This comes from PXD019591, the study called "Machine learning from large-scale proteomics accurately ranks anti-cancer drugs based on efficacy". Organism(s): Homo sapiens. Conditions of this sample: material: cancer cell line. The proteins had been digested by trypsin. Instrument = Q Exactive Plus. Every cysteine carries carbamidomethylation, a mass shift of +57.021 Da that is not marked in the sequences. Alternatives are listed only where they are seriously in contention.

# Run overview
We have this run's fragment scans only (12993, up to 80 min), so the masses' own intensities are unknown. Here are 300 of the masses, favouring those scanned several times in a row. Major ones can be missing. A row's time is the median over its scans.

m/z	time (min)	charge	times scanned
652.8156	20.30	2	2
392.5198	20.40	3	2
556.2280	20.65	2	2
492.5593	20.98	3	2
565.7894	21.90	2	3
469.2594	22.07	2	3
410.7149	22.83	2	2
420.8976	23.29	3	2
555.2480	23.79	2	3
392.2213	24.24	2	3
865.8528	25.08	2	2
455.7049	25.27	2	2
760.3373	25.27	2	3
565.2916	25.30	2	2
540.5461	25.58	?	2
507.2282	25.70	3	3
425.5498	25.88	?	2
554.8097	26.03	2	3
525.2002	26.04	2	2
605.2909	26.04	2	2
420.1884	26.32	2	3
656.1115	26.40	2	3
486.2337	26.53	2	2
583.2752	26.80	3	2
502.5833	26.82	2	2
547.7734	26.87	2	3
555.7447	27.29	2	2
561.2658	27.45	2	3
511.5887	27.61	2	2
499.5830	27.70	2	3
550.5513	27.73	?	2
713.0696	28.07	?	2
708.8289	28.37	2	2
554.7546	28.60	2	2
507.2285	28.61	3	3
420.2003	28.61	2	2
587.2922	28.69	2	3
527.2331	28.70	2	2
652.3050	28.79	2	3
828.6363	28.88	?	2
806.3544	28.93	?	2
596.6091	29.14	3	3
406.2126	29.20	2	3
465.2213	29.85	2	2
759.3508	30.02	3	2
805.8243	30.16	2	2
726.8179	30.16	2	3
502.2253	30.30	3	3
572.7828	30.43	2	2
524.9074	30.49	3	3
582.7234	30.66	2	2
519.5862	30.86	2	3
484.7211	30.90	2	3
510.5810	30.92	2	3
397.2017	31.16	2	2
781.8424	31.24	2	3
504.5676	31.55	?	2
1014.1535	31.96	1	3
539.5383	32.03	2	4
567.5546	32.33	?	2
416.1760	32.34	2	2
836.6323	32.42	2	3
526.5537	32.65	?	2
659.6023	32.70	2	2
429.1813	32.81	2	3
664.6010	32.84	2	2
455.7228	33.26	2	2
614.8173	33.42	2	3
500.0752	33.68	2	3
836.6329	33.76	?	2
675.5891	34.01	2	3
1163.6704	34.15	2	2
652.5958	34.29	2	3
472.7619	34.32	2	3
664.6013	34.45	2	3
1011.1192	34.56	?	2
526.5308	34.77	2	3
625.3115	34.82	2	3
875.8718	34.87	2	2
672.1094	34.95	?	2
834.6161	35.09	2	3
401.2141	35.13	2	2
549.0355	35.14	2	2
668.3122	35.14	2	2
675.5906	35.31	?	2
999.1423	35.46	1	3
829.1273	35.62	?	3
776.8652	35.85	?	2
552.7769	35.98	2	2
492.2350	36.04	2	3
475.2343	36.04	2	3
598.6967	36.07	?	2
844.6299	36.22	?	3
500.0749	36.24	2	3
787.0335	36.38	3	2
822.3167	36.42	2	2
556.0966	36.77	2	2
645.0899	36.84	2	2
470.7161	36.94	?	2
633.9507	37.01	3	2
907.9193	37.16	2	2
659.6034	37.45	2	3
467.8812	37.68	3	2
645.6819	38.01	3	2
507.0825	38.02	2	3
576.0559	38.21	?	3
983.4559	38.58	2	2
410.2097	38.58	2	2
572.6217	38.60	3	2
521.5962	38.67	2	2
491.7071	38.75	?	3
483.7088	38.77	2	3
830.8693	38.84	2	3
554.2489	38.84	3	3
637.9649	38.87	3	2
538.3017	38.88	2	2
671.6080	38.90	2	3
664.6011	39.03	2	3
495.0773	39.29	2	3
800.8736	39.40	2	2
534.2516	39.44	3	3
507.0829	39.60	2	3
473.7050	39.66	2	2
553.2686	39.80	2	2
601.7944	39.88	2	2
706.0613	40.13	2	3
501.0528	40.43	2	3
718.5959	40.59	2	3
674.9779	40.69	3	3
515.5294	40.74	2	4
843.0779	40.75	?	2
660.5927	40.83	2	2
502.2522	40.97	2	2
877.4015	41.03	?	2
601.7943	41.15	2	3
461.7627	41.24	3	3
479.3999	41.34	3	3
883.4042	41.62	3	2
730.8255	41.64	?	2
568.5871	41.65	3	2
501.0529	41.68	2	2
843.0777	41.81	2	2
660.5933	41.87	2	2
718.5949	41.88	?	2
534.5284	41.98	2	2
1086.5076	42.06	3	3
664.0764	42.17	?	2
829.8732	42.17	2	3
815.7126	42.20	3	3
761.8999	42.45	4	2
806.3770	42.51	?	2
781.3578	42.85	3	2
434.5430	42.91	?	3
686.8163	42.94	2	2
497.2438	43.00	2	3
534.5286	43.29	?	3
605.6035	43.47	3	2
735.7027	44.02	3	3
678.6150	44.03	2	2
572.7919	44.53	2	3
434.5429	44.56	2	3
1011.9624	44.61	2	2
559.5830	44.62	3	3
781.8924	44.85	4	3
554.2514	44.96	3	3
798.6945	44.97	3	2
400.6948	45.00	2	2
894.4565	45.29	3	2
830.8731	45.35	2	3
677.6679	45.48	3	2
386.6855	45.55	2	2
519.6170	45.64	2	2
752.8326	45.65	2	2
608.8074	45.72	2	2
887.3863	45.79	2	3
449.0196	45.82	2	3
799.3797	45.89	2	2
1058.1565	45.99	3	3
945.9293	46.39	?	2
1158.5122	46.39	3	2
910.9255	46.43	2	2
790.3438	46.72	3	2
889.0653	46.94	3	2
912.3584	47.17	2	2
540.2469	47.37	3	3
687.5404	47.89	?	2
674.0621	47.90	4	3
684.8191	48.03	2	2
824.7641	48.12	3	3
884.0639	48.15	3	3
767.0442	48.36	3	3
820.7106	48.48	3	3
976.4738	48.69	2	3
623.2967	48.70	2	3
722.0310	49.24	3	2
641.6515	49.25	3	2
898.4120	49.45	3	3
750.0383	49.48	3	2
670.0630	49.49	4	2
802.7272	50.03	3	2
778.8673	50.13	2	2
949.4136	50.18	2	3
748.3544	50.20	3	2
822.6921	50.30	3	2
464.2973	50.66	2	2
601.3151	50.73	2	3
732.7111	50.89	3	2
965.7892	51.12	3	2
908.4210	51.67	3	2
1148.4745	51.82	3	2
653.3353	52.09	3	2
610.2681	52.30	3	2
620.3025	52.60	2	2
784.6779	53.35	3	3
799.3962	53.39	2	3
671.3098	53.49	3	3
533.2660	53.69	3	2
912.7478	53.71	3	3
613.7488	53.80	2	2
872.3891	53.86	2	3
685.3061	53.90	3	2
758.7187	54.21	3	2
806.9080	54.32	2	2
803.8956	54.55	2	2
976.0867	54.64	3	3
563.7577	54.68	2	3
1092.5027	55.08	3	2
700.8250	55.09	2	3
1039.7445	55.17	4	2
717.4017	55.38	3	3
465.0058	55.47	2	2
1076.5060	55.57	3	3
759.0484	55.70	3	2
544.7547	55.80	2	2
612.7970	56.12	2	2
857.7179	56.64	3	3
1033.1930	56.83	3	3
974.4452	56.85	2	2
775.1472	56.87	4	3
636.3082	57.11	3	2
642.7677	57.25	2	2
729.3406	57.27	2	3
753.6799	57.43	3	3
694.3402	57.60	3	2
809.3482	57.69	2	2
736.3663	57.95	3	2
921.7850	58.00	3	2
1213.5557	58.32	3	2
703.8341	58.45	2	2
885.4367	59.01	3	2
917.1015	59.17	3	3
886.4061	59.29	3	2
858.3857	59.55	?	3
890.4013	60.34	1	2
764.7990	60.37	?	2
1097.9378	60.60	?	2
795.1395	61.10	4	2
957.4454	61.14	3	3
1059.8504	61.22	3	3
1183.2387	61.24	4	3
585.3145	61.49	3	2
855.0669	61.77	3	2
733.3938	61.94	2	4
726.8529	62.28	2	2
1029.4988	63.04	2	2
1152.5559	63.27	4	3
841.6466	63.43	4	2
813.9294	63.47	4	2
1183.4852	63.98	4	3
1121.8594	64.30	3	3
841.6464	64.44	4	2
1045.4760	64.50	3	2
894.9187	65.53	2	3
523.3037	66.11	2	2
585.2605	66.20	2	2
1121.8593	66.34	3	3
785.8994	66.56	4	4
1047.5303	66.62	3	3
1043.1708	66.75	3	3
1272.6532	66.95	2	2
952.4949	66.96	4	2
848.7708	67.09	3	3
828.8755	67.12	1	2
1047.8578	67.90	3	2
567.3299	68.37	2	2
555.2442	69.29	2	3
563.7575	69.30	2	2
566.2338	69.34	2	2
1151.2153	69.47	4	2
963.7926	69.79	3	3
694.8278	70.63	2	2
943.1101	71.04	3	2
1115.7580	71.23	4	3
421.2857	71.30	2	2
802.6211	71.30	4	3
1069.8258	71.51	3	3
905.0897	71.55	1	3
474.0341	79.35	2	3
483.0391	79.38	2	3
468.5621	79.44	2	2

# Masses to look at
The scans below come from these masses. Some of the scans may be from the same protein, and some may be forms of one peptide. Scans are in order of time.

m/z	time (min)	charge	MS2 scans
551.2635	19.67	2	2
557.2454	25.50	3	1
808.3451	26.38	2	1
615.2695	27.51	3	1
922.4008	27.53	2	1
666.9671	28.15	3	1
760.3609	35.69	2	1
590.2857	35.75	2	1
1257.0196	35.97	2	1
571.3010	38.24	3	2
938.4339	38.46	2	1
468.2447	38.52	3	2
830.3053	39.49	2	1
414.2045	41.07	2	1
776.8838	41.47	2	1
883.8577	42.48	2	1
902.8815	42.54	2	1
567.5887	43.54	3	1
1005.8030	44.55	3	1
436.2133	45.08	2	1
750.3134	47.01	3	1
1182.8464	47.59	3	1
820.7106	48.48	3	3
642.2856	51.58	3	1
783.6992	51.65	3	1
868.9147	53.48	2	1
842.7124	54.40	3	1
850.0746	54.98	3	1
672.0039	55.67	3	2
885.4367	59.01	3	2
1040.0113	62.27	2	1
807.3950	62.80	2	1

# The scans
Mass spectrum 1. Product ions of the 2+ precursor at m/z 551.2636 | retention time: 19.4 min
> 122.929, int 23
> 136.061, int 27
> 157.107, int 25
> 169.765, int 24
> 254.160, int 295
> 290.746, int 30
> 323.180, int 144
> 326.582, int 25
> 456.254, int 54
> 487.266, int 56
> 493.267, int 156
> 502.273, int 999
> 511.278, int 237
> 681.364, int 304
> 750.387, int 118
Assignment: RPS(ph)PQPSPR, probability 90%
From: Serine/arginine repetitive matrix protein 2 (SRRM2, Q9UQ35)
Peak annotations: p-H3PO4++ = 502.273, y6 = 681.364, b2 = 254.160, b3-H3PO4 = 323.180, y7-H3PO4 = 750.387, y4 = 456.254, y1-H2O = 157.107

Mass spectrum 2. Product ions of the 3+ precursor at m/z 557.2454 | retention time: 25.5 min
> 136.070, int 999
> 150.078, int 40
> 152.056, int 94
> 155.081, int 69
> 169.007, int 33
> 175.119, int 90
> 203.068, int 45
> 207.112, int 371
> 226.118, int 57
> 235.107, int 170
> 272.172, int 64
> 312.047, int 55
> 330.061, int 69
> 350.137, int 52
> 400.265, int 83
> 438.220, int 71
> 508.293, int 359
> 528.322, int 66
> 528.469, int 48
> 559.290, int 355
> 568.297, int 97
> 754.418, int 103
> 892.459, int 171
Assignment: YADSPGASS(ph)PEQPKR, probability 65%; else YADSPGAS(ph)SPEQPKR, probability 20%; else YADS(ph)PGASSPEQPKR, probability 10%
The fragments leave the site open.
From: ETS-related transcription factor Elf-1 (ELF1, P32519)
Peak annotations (best match): a2 = 207.112, b2 = 235.107, y6 = 754.418, y11-H3PO4++ = 568.297, y1 = 175.119, y3 = 400.265, y4 = 528.322, PGA internal = 226.118, b3 = 350.137

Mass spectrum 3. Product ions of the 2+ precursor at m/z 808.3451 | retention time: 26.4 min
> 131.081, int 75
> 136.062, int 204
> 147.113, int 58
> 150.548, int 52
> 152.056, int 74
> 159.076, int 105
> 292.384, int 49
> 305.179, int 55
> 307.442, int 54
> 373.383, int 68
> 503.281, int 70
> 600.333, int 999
Assignment: SATDGNTS(ph)TTPPTSAK, probability 25%; else SATDGNTSTT(ph)PPTSAK, probability 20%; else SATDGNT(ph)STTPPTSAK, probability 15%; else SAT(ph)DGNTSTTPPTSAK, probability 10%
The fragments leave the site open.
From: Cullin-4B (CUL4B, Q13620), if the peptide is right
Peak annotations (best match): y6 = 600.333, b2 = 159.076, a2 = 131.081, y5 = 503.281, y1 = 147.113, y3 = 305.179

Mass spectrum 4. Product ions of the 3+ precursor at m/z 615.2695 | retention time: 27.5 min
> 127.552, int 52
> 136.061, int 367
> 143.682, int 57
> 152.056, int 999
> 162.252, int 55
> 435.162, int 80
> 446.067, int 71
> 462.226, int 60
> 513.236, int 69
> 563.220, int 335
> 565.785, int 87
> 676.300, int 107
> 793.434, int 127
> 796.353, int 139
Assignment: (pyro)-QHGEQLGGGGSGGGGYNNSK, probability 90%
From: Pumilio homolog 1 (PUM1, Q14671)
Peak annotations: b5 = 563.220, y8 = 796.353, b6 = 676.300, b4 = 435.162, y4 = 462.226

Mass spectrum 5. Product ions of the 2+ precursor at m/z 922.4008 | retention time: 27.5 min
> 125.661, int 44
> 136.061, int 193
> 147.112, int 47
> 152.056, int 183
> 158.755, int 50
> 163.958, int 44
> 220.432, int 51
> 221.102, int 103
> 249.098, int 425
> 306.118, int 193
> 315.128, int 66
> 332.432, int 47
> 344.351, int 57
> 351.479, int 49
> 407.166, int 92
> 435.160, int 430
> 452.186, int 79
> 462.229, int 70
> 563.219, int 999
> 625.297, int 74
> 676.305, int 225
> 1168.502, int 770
The same neutral mass as scan 4, at another charge and at about the same time. Recurring here: scan 4's b4, b5, b6 and y4.
Assignment: (pyro)-QHGEQLGGGGSGGGGYNNSK, probability 90%
From: Pumilio homolog 1 (PUM1, Q14671)
Peak annotations: b5 = 563.219, y14 = 1168.502, b4 = 435.160, b2 = 249.098, b6 = 676.305, b3 = 306.118, a2 = 221.102, a4 = 407.166, HGEQ internal = 452.186, y5 = 625.297, y4 = 462.229, GEQ internal = 315.128, y1 = 147.112

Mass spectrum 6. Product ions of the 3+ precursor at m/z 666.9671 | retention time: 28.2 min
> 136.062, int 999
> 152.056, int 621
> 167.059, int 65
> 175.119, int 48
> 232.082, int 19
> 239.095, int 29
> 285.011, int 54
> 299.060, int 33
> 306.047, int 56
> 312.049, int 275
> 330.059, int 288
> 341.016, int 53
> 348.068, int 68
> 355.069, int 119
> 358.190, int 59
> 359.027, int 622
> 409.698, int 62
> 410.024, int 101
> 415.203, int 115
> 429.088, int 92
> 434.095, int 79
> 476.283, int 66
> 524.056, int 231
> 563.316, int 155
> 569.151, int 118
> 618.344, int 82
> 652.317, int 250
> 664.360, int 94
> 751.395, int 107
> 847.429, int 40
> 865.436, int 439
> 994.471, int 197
Assignment: GNSRPGT(ph)PSAEGGSTSSTLR, probability 80%; else GNSRPGTPS(ph)AEGGSTSSTLR, probability 10%
The fragments leave the site open.
From: General transcription factor IIF subunit 1 (GTF2F1, P35269)
Peak annotations (best match): y9 = 865.436, b7-H3PO4 = 652.317, y10 = 994.471, y5 = 563.316, b4 = 415.203, y7 = 751.395, y6 = 664.360, y4 = 476.283, y1 = 175.119, y9-H2O = 847.429

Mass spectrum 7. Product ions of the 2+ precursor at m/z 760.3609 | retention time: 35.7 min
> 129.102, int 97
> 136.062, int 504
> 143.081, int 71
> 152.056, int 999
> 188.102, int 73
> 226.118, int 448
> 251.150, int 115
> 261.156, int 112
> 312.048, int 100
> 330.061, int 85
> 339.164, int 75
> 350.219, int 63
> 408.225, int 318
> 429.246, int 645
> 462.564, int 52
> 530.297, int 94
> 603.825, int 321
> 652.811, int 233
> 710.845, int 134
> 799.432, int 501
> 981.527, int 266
Assignment: NTPQLS(ph)PATTPANK, probability 90%
From: GTPase-activating protein and VPS9 domain-containing protein 1 (GAPVD1, Q14C86)
Peak annotations: y4 = 429.246, y8 = 799.432, PQ internal = 226.118, y12-H3PO4++ = 603.825, y12++ = 652.811, y2 = 261.156, y1-H2O = 129.102, y5 = 530.297, a2 = 188.102

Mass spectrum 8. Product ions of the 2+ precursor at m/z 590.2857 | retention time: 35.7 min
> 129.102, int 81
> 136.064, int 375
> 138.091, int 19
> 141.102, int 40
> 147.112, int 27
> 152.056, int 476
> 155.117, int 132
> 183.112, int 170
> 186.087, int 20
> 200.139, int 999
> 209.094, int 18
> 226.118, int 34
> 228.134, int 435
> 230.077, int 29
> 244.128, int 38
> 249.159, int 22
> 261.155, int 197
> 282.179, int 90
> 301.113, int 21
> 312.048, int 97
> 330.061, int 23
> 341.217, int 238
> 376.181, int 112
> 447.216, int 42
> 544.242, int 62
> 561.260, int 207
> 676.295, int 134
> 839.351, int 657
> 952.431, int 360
Assignment: NLIYDNADNK, probability 99%
From: Plakophilin-3 (PKP3, Q9Y446)
Peak annotations: a2 = 200.139, y7 = 839.351, b2 = 228.134, y8 = 952.431, b3 = 341.217, y5 = 561.260, y2 = 261.155, y3 = 376.181, y1-H2O = 129.102, y4 = 447.216, y2-NH3 = 244.128, DN internal = 230.077, y1 = 147.112, DNA internal = 301.113, NA internal = 186.087

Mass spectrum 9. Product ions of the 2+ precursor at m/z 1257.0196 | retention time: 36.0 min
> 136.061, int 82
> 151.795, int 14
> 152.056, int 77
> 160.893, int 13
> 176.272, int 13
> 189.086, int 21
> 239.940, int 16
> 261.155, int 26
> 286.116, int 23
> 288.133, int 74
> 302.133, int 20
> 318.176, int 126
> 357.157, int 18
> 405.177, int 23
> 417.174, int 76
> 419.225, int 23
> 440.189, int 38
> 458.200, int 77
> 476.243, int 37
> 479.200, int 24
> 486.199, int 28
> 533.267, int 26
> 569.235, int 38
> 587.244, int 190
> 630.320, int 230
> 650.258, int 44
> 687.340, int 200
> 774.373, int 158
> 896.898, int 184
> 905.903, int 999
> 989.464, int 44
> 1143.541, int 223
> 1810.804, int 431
Assignment: TSS(ph)FAEPGGGGGGGGGGPGGSASGPGGTGGGK, probability 75%; else TS(ph)SFAEPGGGGGGGGGGPGGSASGPGGTGGGK, probability 10%
The fragments leave the site open.
From: Glycogen synthase kinase-3 alpha (GSK3A, P49840)
Peak annotations (best match): y26++ = 905.903, y26 = 1810.804, y8 = 630.320, y15 = 1143.541, y9 = 687.340, y26-H2O++ = 896.898, y10 = 774.373, y4 = 318.176, y13 = 989.464, y6 = 476.243, y7 = 533.267, y3 = 261.155, y5 = 419.225, b4-H3PO4 = 405.177, b2 = 189.086

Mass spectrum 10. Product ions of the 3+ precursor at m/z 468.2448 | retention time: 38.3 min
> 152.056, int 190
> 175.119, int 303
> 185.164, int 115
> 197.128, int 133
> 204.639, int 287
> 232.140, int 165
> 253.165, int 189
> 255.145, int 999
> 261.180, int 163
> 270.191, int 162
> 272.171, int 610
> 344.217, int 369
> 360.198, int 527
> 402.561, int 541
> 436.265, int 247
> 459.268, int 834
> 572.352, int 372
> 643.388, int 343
Assignment: LRS(ph)PPEALVQGR, probability 99%
From: LIM domain and actin-binding protein 1 (LIMA1, Q9UHB6)
Peak annotations: y4 = 459.268, y3 = 360.198, y5 = 572.352, y6 = 643.388, y1 = 175.119, b4-H3PO4 = 436.265, b2-NH3 = 253.165, y2 = 232.140, b2 = 270.191

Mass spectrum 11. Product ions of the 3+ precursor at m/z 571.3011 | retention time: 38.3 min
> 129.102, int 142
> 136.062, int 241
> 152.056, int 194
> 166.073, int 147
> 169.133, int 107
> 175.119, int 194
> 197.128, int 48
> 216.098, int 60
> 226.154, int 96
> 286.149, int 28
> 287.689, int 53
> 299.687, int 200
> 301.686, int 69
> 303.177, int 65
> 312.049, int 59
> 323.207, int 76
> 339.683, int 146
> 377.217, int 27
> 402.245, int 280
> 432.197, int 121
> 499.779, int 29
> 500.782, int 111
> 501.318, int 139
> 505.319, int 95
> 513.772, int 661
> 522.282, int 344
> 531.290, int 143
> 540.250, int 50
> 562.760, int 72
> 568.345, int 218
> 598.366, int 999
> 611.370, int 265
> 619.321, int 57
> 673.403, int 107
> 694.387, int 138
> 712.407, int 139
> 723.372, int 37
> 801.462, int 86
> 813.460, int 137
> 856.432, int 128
Assignment: KPPLS(ph)PAQTNPVVQR, probability 99%
From: MICAL-like protein 2 (MICALL2, Q8IY33)
Peak annotations: y5 = 598.366, y3 = 402.245, y5++ = 299.687, y1 = 175.119, y4 = 501.318, y6 = 712.407, y7 = 813.460, b7-H3PO4 = 673.403, PV-CO internal = 169.133, b2 = 226.154, b8-H3PO4 = 801.462, b3 = 323.207, b6-H3PO4++ = 301.686, y2 = 303.177, TN internal = 216.098, PV internal = 197.128, y2-NH3 = 286.149

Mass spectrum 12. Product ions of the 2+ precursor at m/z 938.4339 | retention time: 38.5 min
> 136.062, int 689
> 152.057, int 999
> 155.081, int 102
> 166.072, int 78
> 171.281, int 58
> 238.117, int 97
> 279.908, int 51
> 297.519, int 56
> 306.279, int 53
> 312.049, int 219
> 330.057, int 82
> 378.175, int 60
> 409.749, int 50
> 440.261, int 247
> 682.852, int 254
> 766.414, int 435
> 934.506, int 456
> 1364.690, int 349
Assignment: GPASTPTYS(ph)PAPTQPAPR, probability 75%; else GPASTPT(ph)YSPAPTQPAPR, probability 15%
The fragments leave the site open.
From: Coiled-coil and C2 domain-containing protein 1A (CC2D1A, Q6P1N0)
Peak annotations (best match): y9 = 934.506, y7 = 766.414, y13-H3PO4 = 1364.690, y13-H3PO4++ = 682.852, y4 = 440.261, b2 = 155.081

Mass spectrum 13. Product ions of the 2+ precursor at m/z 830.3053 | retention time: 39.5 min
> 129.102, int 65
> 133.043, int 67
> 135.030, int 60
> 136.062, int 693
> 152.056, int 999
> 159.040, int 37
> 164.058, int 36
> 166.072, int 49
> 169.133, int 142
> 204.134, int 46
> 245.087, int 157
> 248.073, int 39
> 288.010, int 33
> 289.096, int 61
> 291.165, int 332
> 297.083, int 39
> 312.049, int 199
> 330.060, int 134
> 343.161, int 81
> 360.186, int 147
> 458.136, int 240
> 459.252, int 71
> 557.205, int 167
Assignment: none found

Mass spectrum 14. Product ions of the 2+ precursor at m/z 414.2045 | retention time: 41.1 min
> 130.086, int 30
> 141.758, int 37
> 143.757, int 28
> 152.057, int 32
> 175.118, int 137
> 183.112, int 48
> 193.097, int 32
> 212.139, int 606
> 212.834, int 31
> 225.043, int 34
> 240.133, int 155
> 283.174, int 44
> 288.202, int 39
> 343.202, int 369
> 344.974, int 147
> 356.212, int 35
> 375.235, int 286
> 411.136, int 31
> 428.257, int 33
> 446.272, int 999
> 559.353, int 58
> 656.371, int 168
Assignment: TS(ph)LASLR, probability 40%; else T(ph)SLASLR, probability 30%; else T(ph)SIASLR, probability 30%
From: Homeobox protein orthopedia (OTP, Q5XKR4) (or a close relative)
Peak annotations (best match): y4 = 446.272, y3 = 375.235, y1 = 175.118, y5 = 559.353, y2 = 288.202, y4-H2O = 428.257

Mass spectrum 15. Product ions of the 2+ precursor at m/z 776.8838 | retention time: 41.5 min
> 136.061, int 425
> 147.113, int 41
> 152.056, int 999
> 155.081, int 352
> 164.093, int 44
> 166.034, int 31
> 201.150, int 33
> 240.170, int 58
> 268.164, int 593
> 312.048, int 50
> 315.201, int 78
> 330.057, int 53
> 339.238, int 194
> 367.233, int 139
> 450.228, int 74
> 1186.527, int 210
Assignment: PGLVTVTSSQST(ph)PAK, probability 25%; else PGLVTVT(ph)SSQSTPAK, probability 15%; else PGLVTVTSSQS(ph)TPAK, probability 15%; else PGLVTVTS(ph)SQSTPAK, probability 15%
The fragments leave the site open.
From: Denticleless protein homolog (DTL, Q9NZJ0), if the peptide is right
Peak annotations (best match): b3 = 268.164, b2 = 155.081, y11 = 1186.527, a4 = 339.238, b4 = 367.233, y3 = 315.201, a3 = 240.170, y1 = 147.113

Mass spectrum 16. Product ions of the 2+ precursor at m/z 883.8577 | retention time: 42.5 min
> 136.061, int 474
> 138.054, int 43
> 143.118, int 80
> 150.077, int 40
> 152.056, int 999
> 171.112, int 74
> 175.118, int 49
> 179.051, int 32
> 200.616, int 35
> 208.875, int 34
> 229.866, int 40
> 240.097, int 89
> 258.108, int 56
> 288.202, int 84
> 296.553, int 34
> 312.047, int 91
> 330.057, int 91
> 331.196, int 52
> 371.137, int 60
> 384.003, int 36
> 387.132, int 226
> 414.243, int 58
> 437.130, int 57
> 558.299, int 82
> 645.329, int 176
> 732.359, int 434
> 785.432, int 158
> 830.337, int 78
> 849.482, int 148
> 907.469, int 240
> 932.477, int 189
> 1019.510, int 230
Assignment: EQM(ox)MNSSISSGSGS(ph)LR, probability 75%; else EQM(ox)MNSSISSGS(ph)GSLR, probability 20%
The fragments leave the site open.
From: Disks large homolog 1 (DLG1, Q12959)
Peak annotations (best match): y8-H3PO4 = 732.359, y11-H3PO4 = 1019.510, b3-H2O = 387.132, y10-H3PO4 = 932.477, y7-H3PO4 = 645.329, b2-H2O = 240.097, y2 = 288.202, y6-H3PO4 = 558.299, y8 = 830.337, y4-H3PO4 = 414.243, b2 = 258.108, y1 = 175.118

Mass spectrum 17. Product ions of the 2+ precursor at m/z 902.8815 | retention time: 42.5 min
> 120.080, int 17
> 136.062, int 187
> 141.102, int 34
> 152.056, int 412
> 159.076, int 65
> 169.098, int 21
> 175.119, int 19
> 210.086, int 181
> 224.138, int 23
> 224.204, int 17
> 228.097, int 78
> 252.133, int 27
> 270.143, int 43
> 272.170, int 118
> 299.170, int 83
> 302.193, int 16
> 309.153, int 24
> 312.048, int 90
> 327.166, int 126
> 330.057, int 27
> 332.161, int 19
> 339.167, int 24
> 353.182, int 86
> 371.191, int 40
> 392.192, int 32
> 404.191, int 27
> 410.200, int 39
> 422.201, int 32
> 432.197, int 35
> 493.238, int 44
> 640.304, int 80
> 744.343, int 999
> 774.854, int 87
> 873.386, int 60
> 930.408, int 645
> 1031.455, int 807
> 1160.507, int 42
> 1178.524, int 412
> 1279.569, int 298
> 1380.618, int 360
Assignment: ASS(ph)VTTFTGEPNTCPR, probability 98%
From: Cysteine-rich protein 2 (CRIP2, P52943)
Peak annotations: y6 = 744.343, y9 = 1031.455, y8 = 930.408, y10 = 1178.524, y12 = 1380.618, y11 = 1279.569, b4-H3PO4 = 327.166, y2 = 272.170, y14-H3PO4++ = 774.854, b3-H3PO4 = 228.097, b2 = 159.076, y7 = 873.386, y10-H2O = 1160.507, y3 = 432.197, y1 = 175.119, imm. F = 120.080

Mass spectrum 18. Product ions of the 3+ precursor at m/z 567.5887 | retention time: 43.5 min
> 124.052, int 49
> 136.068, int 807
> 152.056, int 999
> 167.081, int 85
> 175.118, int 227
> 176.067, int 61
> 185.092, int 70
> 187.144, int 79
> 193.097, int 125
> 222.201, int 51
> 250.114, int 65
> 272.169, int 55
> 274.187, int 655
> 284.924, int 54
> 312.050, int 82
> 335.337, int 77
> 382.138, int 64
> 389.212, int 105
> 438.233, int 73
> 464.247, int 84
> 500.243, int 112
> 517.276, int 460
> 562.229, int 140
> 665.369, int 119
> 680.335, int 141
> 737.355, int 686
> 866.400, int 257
Assignment: TLS(ph)PTPSAEGYQDVR, probability 65%; else T(ph)LSPTPSAEGYQDVR, probability 25%; else TLSPT(ph)PSAEGYQDVR, probability 5%
The fragments leave the site open.
From: Actin-binding LIM protein 1 (ABLIM1, O14639)
Peak annotations (best match): y6 = 737.355, y2 = 274.187, y4 = 517.276, y7 = 866.400, y1 = 175.118, y5 = 680.335, b5-H2O = 562.229, y4-NH3 = 500.243, y3 = 389.212, PS-H2O internal = 167.081, a2 = 187.144, PS internal = 185.092, b3 = 382.138

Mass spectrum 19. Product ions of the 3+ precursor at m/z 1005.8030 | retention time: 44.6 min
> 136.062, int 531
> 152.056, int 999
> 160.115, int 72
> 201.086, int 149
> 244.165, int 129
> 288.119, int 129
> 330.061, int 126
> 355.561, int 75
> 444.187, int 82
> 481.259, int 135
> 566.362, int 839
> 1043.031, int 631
Assignment: AESSSGGGTVPSSAGILEQGPSPGDGS(ph)PPKPK, probability 50%; else AESSSGGGTVPSSAGILEQGPS(ph)PGDGSPPKPK, probability 5%
The fragments leave the site open.
From: Rho GTPase-activating protein 17 (ARHGAP17, Q68EM7), if the peptide is right
Peak annotations (best match): y5 = 566.362, y22-H3PO4++ = 1043.031, b2 = 201.086, y10-H3PO4++ = 481.259, b3 = 288.119, y2 = 244.165

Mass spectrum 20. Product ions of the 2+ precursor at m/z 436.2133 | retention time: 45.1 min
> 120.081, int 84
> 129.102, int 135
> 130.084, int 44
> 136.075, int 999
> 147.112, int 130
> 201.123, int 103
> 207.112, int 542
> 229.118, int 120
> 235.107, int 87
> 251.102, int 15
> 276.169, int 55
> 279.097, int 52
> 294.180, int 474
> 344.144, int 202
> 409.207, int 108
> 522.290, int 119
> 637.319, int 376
Assignment: none found

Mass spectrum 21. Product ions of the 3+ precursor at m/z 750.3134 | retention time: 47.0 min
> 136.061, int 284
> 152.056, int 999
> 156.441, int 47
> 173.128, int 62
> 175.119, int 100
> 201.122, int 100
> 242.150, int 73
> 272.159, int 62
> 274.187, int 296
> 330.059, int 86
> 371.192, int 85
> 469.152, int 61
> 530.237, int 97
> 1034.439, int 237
Assignment: LQELESCSGLGSTS(ph)DDTDVR, probability 30%; else LQELESCSGLGS(ph)TSDDTDVR, probability 25%; else LQELESCSGLGST(ph)SDDTDVR, probability 15%; else LQELESCSGLGSTSDDT(ph)DVR, probability 15%
The fragments leave the site open.
From: GTPase-activating protein and VPS9 domain-containing protein 1 (GAPVD1, Q14C86)
Peak annotations (best match): y2 = 274.187, y10-H3PO4 = 1034.439, y1 = 175.119, b3 = 371.192, b2 = 242.150

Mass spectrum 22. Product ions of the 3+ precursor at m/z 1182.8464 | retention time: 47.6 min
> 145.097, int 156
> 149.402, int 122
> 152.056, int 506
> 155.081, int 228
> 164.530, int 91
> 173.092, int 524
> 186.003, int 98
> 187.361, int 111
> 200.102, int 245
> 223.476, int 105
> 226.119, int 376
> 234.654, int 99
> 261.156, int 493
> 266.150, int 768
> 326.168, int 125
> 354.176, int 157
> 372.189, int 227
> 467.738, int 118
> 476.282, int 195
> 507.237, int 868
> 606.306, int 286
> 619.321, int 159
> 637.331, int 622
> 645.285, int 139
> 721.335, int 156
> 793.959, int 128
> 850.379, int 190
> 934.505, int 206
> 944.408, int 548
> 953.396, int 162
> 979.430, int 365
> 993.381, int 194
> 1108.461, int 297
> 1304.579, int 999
Assignment: ATAQPPAPLSPDSGSPSPDSGSAS(ph)PVEEEDVGSSEK, probability 60%; else ATAQPPAPLSPDSGSPSPDSGS(ph)ASPVEEEDVGSSEK, probability 15%; else ATAQPPAPLSPDSGSPSPDS(ph)GSASPVEEEDVGSSEK, probability 10%
The fragments leave the site open.
From: Tripartite motif-containing protein 16 (TRIM16, O95361)
Peak annotations (best match): y12 = 1304.579, y5 = 507.237, PPA internal = 266.150, b7 = 637.331, y19-H3PO4++ = 944.408, b2 = 173.092, b3-H2O = 226.119, y9 = 979.430, y10 = 1108.461, y6 = 606.306, AQ internal = 200.102, b2-H2O = 155.081, b4 = 372.189, b10 = 934.505, PPAPL internal = 476.282, y19++ = 993.381, y8 = 850.379, b7-H2O = 619.321, b4-H2O = 354.176, y7 = 721.335, a2 = 145.097, PVE internal = 326.168

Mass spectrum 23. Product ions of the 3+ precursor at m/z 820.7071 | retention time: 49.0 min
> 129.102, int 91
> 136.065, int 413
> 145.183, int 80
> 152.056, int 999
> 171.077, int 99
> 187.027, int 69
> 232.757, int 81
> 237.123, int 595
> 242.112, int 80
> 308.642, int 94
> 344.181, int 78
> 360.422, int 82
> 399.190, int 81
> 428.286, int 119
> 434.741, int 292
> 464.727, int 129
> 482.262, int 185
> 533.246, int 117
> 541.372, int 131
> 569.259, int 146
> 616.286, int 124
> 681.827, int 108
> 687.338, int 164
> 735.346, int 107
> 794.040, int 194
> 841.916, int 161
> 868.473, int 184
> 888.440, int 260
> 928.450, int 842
Assignment: TS(ph)SESIYSRPGSSIPGSPGHTIY, probability 30%; else T(ph)SSESIYSRPGSSIPGSPGHTIY, probability 10%; else TSS(ph)ESIYSRPGSSIPGSPGHTIY, probability 10%; else TSSES(ph)IYSRPGSSIPGSPGHTIY, probability 10%
The fragments leave the site open.
From: Actin-binding LIM protein 1 (ABLIM1, O14639), if the peptide is right
Peak annotations (best match): y9 = 928.450, y17++ = 888.440, y6 = 687.338, y9++ = 464.727, PGSPGH internal = 533.246, b2-H3PO4 = 171.077, PGS internal = 242.112, y6++ = 344.181

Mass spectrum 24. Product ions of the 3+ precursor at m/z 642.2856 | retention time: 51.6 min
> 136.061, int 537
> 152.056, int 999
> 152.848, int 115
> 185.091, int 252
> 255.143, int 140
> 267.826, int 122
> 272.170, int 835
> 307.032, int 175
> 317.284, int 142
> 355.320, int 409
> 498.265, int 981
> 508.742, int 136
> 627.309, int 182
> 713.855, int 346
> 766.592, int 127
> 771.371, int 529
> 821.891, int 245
Assignment: (ac)-AATDLERFS(ph)NAEPEPR, probability 90%
From: Septin-8 (SEPTIN8, Q92599)
Peak annotations: y4 = 498.265, y2 = 272.170, y13-H3PO4++ = 771.371, y12-H3PO4++ = 713.855, b2 = 185.091, y14-H3PO4++ = 821.891, y5 = 627.309, y2-NH3 = 255.143

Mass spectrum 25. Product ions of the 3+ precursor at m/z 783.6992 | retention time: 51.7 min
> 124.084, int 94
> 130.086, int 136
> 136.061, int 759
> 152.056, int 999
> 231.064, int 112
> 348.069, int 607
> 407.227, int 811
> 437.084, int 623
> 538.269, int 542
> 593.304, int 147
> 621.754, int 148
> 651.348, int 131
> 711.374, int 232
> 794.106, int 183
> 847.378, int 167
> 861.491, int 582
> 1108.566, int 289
Assignment: S(ph)KSTAALSGEAASCSPIIMPYK, probability 20%; else SKS(ph)TAALSGEAASCSPIIMPYK, probability 10%; else SKSTAALS(ph)GEAASCSPIIMPYK, probability 10%; else SKSTAALSGEAASCS(ph)PIIMPYK, probability 5%
The fragments leave the site open.
From: Ensconsin (MAP7, Q14244), if the peptide is right
Peak annotations (best match): y3 = 407.227, y7 = 861.491, y4 = 538.269, y9 = 1108.566, y1-NH3 = 130.086, y5 = 651.348

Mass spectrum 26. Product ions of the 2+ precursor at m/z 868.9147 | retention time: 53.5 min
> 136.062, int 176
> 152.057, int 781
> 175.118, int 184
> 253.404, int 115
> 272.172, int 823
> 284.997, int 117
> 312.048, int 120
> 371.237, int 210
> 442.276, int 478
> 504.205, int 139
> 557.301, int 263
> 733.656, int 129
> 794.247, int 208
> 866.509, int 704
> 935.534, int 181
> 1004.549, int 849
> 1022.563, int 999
Assignment: SSNQSISS(ph)PVLDAVPR, probability 98%
From: Serine/arginine repetitive matrix protein 2 (SRRM2, Q9UQ35)
Peak annotations: y10-H3PO4 = 1022.563, y2 = 272.172, y8 = 866.509, y4 = 442.276, y5 = 557.301, y3 = 371.237, y1 = 175.118, y9-H3PO4 = 935.534, b5 = 504.205

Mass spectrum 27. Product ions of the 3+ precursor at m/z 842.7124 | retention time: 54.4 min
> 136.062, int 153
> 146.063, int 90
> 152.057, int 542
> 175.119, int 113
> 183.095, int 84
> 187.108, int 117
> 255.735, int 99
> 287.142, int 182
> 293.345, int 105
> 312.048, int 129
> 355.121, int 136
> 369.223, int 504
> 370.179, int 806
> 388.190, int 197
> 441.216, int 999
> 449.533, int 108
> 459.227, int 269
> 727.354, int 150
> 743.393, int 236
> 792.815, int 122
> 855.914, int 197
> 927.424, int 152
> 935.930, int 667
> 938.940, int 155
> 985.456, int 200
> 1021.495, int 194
Assignment: (ac)-MLTAVCGSLGSQHTEAPHAS(ph)PPR, probability 90%
From: Transcription factor Sp6 (SP6, Q3SY56)
Peak annotations: b4-H2O = 441.216, b3-H2O = 370.179, y18-H3PO4++ = 935.930, y3 = 369.223, b4 = 459.227, y7-H3PO4 = 743.393, y17-H3PO4++ = 855.914, b3 = 388.190, b2 = 287.142, y14-H3PO4++ = 727.354, y1 = 175.119, a1 = 146.063

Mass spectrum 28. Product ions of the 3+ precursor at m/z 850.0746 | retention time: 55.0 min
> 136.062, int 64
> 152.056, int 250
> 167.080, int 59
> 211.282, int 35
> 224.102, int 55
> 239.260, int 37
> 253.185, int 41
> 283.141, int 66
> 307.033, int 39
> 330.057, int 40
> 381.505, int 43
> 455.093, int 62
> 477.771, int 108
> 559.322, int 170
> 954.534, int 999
Assignment: M(ox)TSS(ph)PVGPGTASAGPSLPGGALPTSVR, probability 30%; else M(ox)TS(ph)SPVGPGTASAGPSLPGGALPTSVR, probability 5%; else M(ox)TSSPVGPGTAS(ph)AGPSLPGGALPTSVR, probability 5%; else M(ox)TSSPVGPGTASAGPS(ph)LPGGALPTSVR, probability 5%
The fragments leave the site open.
From: Nuclear receptor coactivator 6 (NCOA6, Q14686), if the peptide is right
Peak annotations (best match): y10 = 954.534, y5 = 559.322, y10++ = 477.771, PGGA internal = 283.141

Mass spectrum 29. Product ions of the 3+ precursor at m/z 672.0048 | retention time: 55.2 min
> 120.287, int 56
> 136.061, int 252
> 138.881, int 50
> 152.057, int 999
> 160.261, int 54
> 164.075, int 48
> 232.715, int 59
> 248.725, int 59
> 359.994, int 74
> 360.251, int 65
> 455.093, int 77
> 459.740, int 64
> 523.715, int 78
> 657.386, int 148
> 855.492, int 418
Assignment: S(ph)PASPLNNQGIPTPAQLTK, probability 35%; else SPAS(ph)PLNNQGIPTPAQLTK, probability 20%
The fragments leave the site open.
From: BTB/POZ domain-containing protein KCTD1 (KCTD1, Q719H9), if the peptide is right
Peak annotations (best match): y8 = 855.492, y6 = 657.386

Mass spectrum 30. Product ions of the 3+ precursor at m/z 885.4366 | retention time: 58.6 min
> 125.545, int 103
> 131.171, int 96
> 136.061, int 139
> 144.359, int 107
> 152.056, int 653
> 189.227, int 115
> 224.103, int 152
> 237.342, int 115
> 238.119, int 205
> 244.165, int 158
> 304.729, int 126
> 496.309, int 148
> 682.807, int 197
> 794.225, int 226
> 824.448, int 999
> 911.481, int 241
Assignment: ADTTTPTPTAILAPGS(ph)PASPPGSLEPK, probability 35%; else ADTTT(ph)PTPTAILAPGSPASPPGSLEPK, probability 10%; else ADTTTPT(ph)PTAILAPGSPASPPGSLEPK, probability 10%
The fragments leave the site open.
From: Bromodomain-containing protein 2 (BRD2, P25440), if the peptide is right
Peak annotations (best match): y8 = 824.448, y9 = 911.481, y2 = 244.165, PTAIL internal = 496.309

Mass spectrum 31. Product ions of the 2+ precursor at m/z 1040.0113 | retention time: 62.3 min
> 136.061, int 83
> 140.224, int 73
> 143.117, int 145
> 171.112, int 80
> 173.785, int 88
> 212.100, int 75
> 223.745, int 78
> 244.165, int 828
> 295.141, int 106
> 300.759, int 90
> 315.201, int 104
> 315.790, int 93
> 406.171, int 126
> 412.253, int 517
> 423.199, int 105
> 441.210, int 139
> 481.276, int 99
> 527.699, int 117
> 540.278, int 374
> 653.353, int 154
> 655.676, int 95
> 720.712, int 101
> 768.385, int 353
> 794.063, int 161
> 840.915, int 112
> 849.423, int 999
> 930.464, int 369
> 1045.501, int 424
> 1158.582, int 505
Assignment: GLLPGGTQVLDGTSGFS(ph)PAPK, probability 85%
From: Cyclin-L2 (CCNL2, Q96S94)
Peak annotations: y18-H3PO4++ = 849.423, y2 = 244.165, y4 = 412.253, y12-H3PO4 = 1158.582, y11-H3PO4 = 1045.501, PGGTQV internal = 540.278, y10-H3PO4 = 930.464, a2 = 143.117, PGGTQ internal = 441.210, y3 = 315.201, y5-H3PO4 = 481.276, b2 = 171.112

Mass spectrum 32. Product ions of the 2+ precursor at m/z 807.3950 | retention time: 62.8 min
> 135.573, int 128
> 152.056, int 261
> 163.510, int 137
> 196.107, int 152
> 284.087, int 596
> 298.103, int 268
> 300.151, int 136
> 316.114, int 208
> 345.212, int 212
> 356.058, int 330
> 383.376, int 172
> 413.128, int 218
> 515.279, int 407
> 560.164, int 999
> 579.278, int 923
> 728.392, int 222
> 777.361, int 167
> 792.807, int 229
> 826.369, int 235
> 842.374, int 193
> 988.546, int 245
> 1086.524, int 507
Assignment: EADLVFISVNT(ph)PTK, probability 55%; else EADLVFIS(ph)VNTPTK, probability 30%
The fragments leave the site open.
From: UDP-glucose 6-dehydrogenase (UGDH, O60701)
Peak annotations (best match): y9 = 1086.524, b3-H2O = 298.103, y9-H3PO4 = 988.546, y7 = 826.369, y7-H3PO4 = 728.392, y3 = 345.212, b3 = 316.114

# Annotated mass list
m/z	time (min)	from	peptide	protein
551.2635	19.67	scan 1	RPS(ph)PQPSPR	SRRM2
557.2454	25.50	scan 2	YADSPGASS(ph)PEQPKR (site uncertain)	ELF1
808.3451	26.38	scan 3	SATDGNTS(ph)TTPPTSAK (only a guess)	CUL4B, if the peptide is right
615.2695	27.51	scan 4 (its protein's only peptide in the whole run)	(pyro)-QHGEQLGGGGSGGGGYNNSK	PUM1 (rests on one peptide)
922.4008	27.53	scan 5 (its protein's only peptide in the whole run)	(pyro)-QHGEQLGGGGSGGGGYNNSK	PUM1 (rests on one peptide)
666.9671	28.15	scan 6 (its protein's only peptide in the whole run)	GNSRPGT(ph)PSAEGGSTSSTLR (site uncertain)	GTF2F1 (rests on one peptide)
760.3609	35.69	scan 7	NTPQLS(ph)PATTPANK	GAPVD1
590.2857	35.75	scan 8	NLIYDNADNK	PKP3
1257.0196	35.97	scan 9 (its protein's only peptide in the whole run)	TSS(ph)FAEPGGGGGGGGGGPGGSASGPGGTGGGK (site uncertain)	GSK3A (rests on one peptide)
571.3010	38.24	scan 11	KPPLS(ph)PAQTNPVVQR	MICALL2
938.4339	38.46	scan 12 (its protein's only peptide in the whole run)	GPASTPTYS(ph)PAPTQPAPR (site uncertain)	CC2D1A (rests on one peptide)
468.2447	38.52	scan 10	LRS(ph)PPEALVQGR	LIMA1
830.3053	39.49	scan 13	unlabelled	-
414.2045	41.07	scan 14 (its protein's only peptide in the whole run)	TS(ph)LASLR (site uncertain)	OTP (or a close relative) (rests on one peptide)
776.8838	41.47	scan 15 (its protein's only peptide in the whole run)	PGLVTVTSSQST(ph)PAK (only a guess)	DTL, if the peptide is right (rests on one peptide)
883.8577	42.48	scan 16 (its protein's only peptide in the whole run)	EQM(ox)MNSSISSGSGS(ph)LR (site uncertain)	DLG1 (rests on one peptide)
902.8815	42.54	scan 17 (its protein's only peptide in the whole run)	ASS(ph)VTTFTGEPNTCPR	CRIP2 (rests on one peptide)
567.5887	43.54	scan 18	TLS(ph)PTPSAEGYQDVR (site uncertain)	ABLIM1
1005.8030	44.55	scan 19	AESSSGGGTVPSSAGILEQGPSPGDGS(ph)PPKPK (uncertain)	ARHGAP17, if the peptide is right
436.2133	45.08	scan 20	unlabelled	-
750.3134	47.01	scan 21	LQELESCSGLGSTS(ph)DDTDVR (site uncertain)	GAPVD1
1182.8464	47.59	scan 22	ATAQPPAPLSPDSGSPSPDSGSAS(ph)PVEEEDVGSSEK (site uncertain)	TRIM16
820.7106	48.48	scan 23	TS(ph)SESIYSRPGSSIPGSPGHTIY (only a guess)	ABLIM1, if the peptide is right
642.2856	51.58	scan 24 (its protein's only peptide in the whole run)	(ac)-AATDLERFS(ph)NAEPEPR	SEPTIN8 (rests on one peptide)
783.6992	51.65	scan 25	S(ph)KSTAALSGEAASCSPIIMPYK (only a guess)	MAP7, if the peptide is right
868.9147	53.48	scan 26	SSNQSISS(ph)PVLDAVPR	SRRM2
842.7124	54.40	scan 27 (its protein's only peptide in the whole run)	(ac)-MLTAVCGSLGSQHTEAPHAS(ph)PPR	SP6 (rests on one peptide)
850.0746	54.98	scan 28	M(ox)TSS(ph)PVGPGTASAGPSLPGGALPTSVR (only a guess)	NCOA6, if the peptide is right
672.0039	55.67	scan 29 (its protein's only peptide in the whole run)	S(ph)PASPLNNQGIPTPAQLTK (only a guess)	KCTD1, if the peptide is right (rests on one peptide)
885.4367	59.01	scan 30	ADTTTPTPTAILAPGS(ph)PASPPGSLEPK (only a guess)	BRD2, if the peptide is right
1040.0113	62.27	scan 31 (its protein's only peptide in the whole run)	GLLPGGTQVLDGTSGFS(ph)PAPK	CCNL2 (rests on one peptide)
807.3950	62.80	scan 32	EADLVFISVNT(ph)PTK (site uncertain)	UGDH

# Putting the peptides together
- Scans 1 and 26: 2 peptides of Serine/arginine repetitive matrix protein 2 (SRRM2, Q9UQ35). These scans cover residues 1397-1412 and 2700-2708 of its 2752 residues.
- Scans 7 and 21: 2 peptides of GTPase-activating protein and VPS9 domain-containing protein 1 (GAPVD1, Q14C86). These scans cover residues 461-474 and 735-754 of its 1478 residues.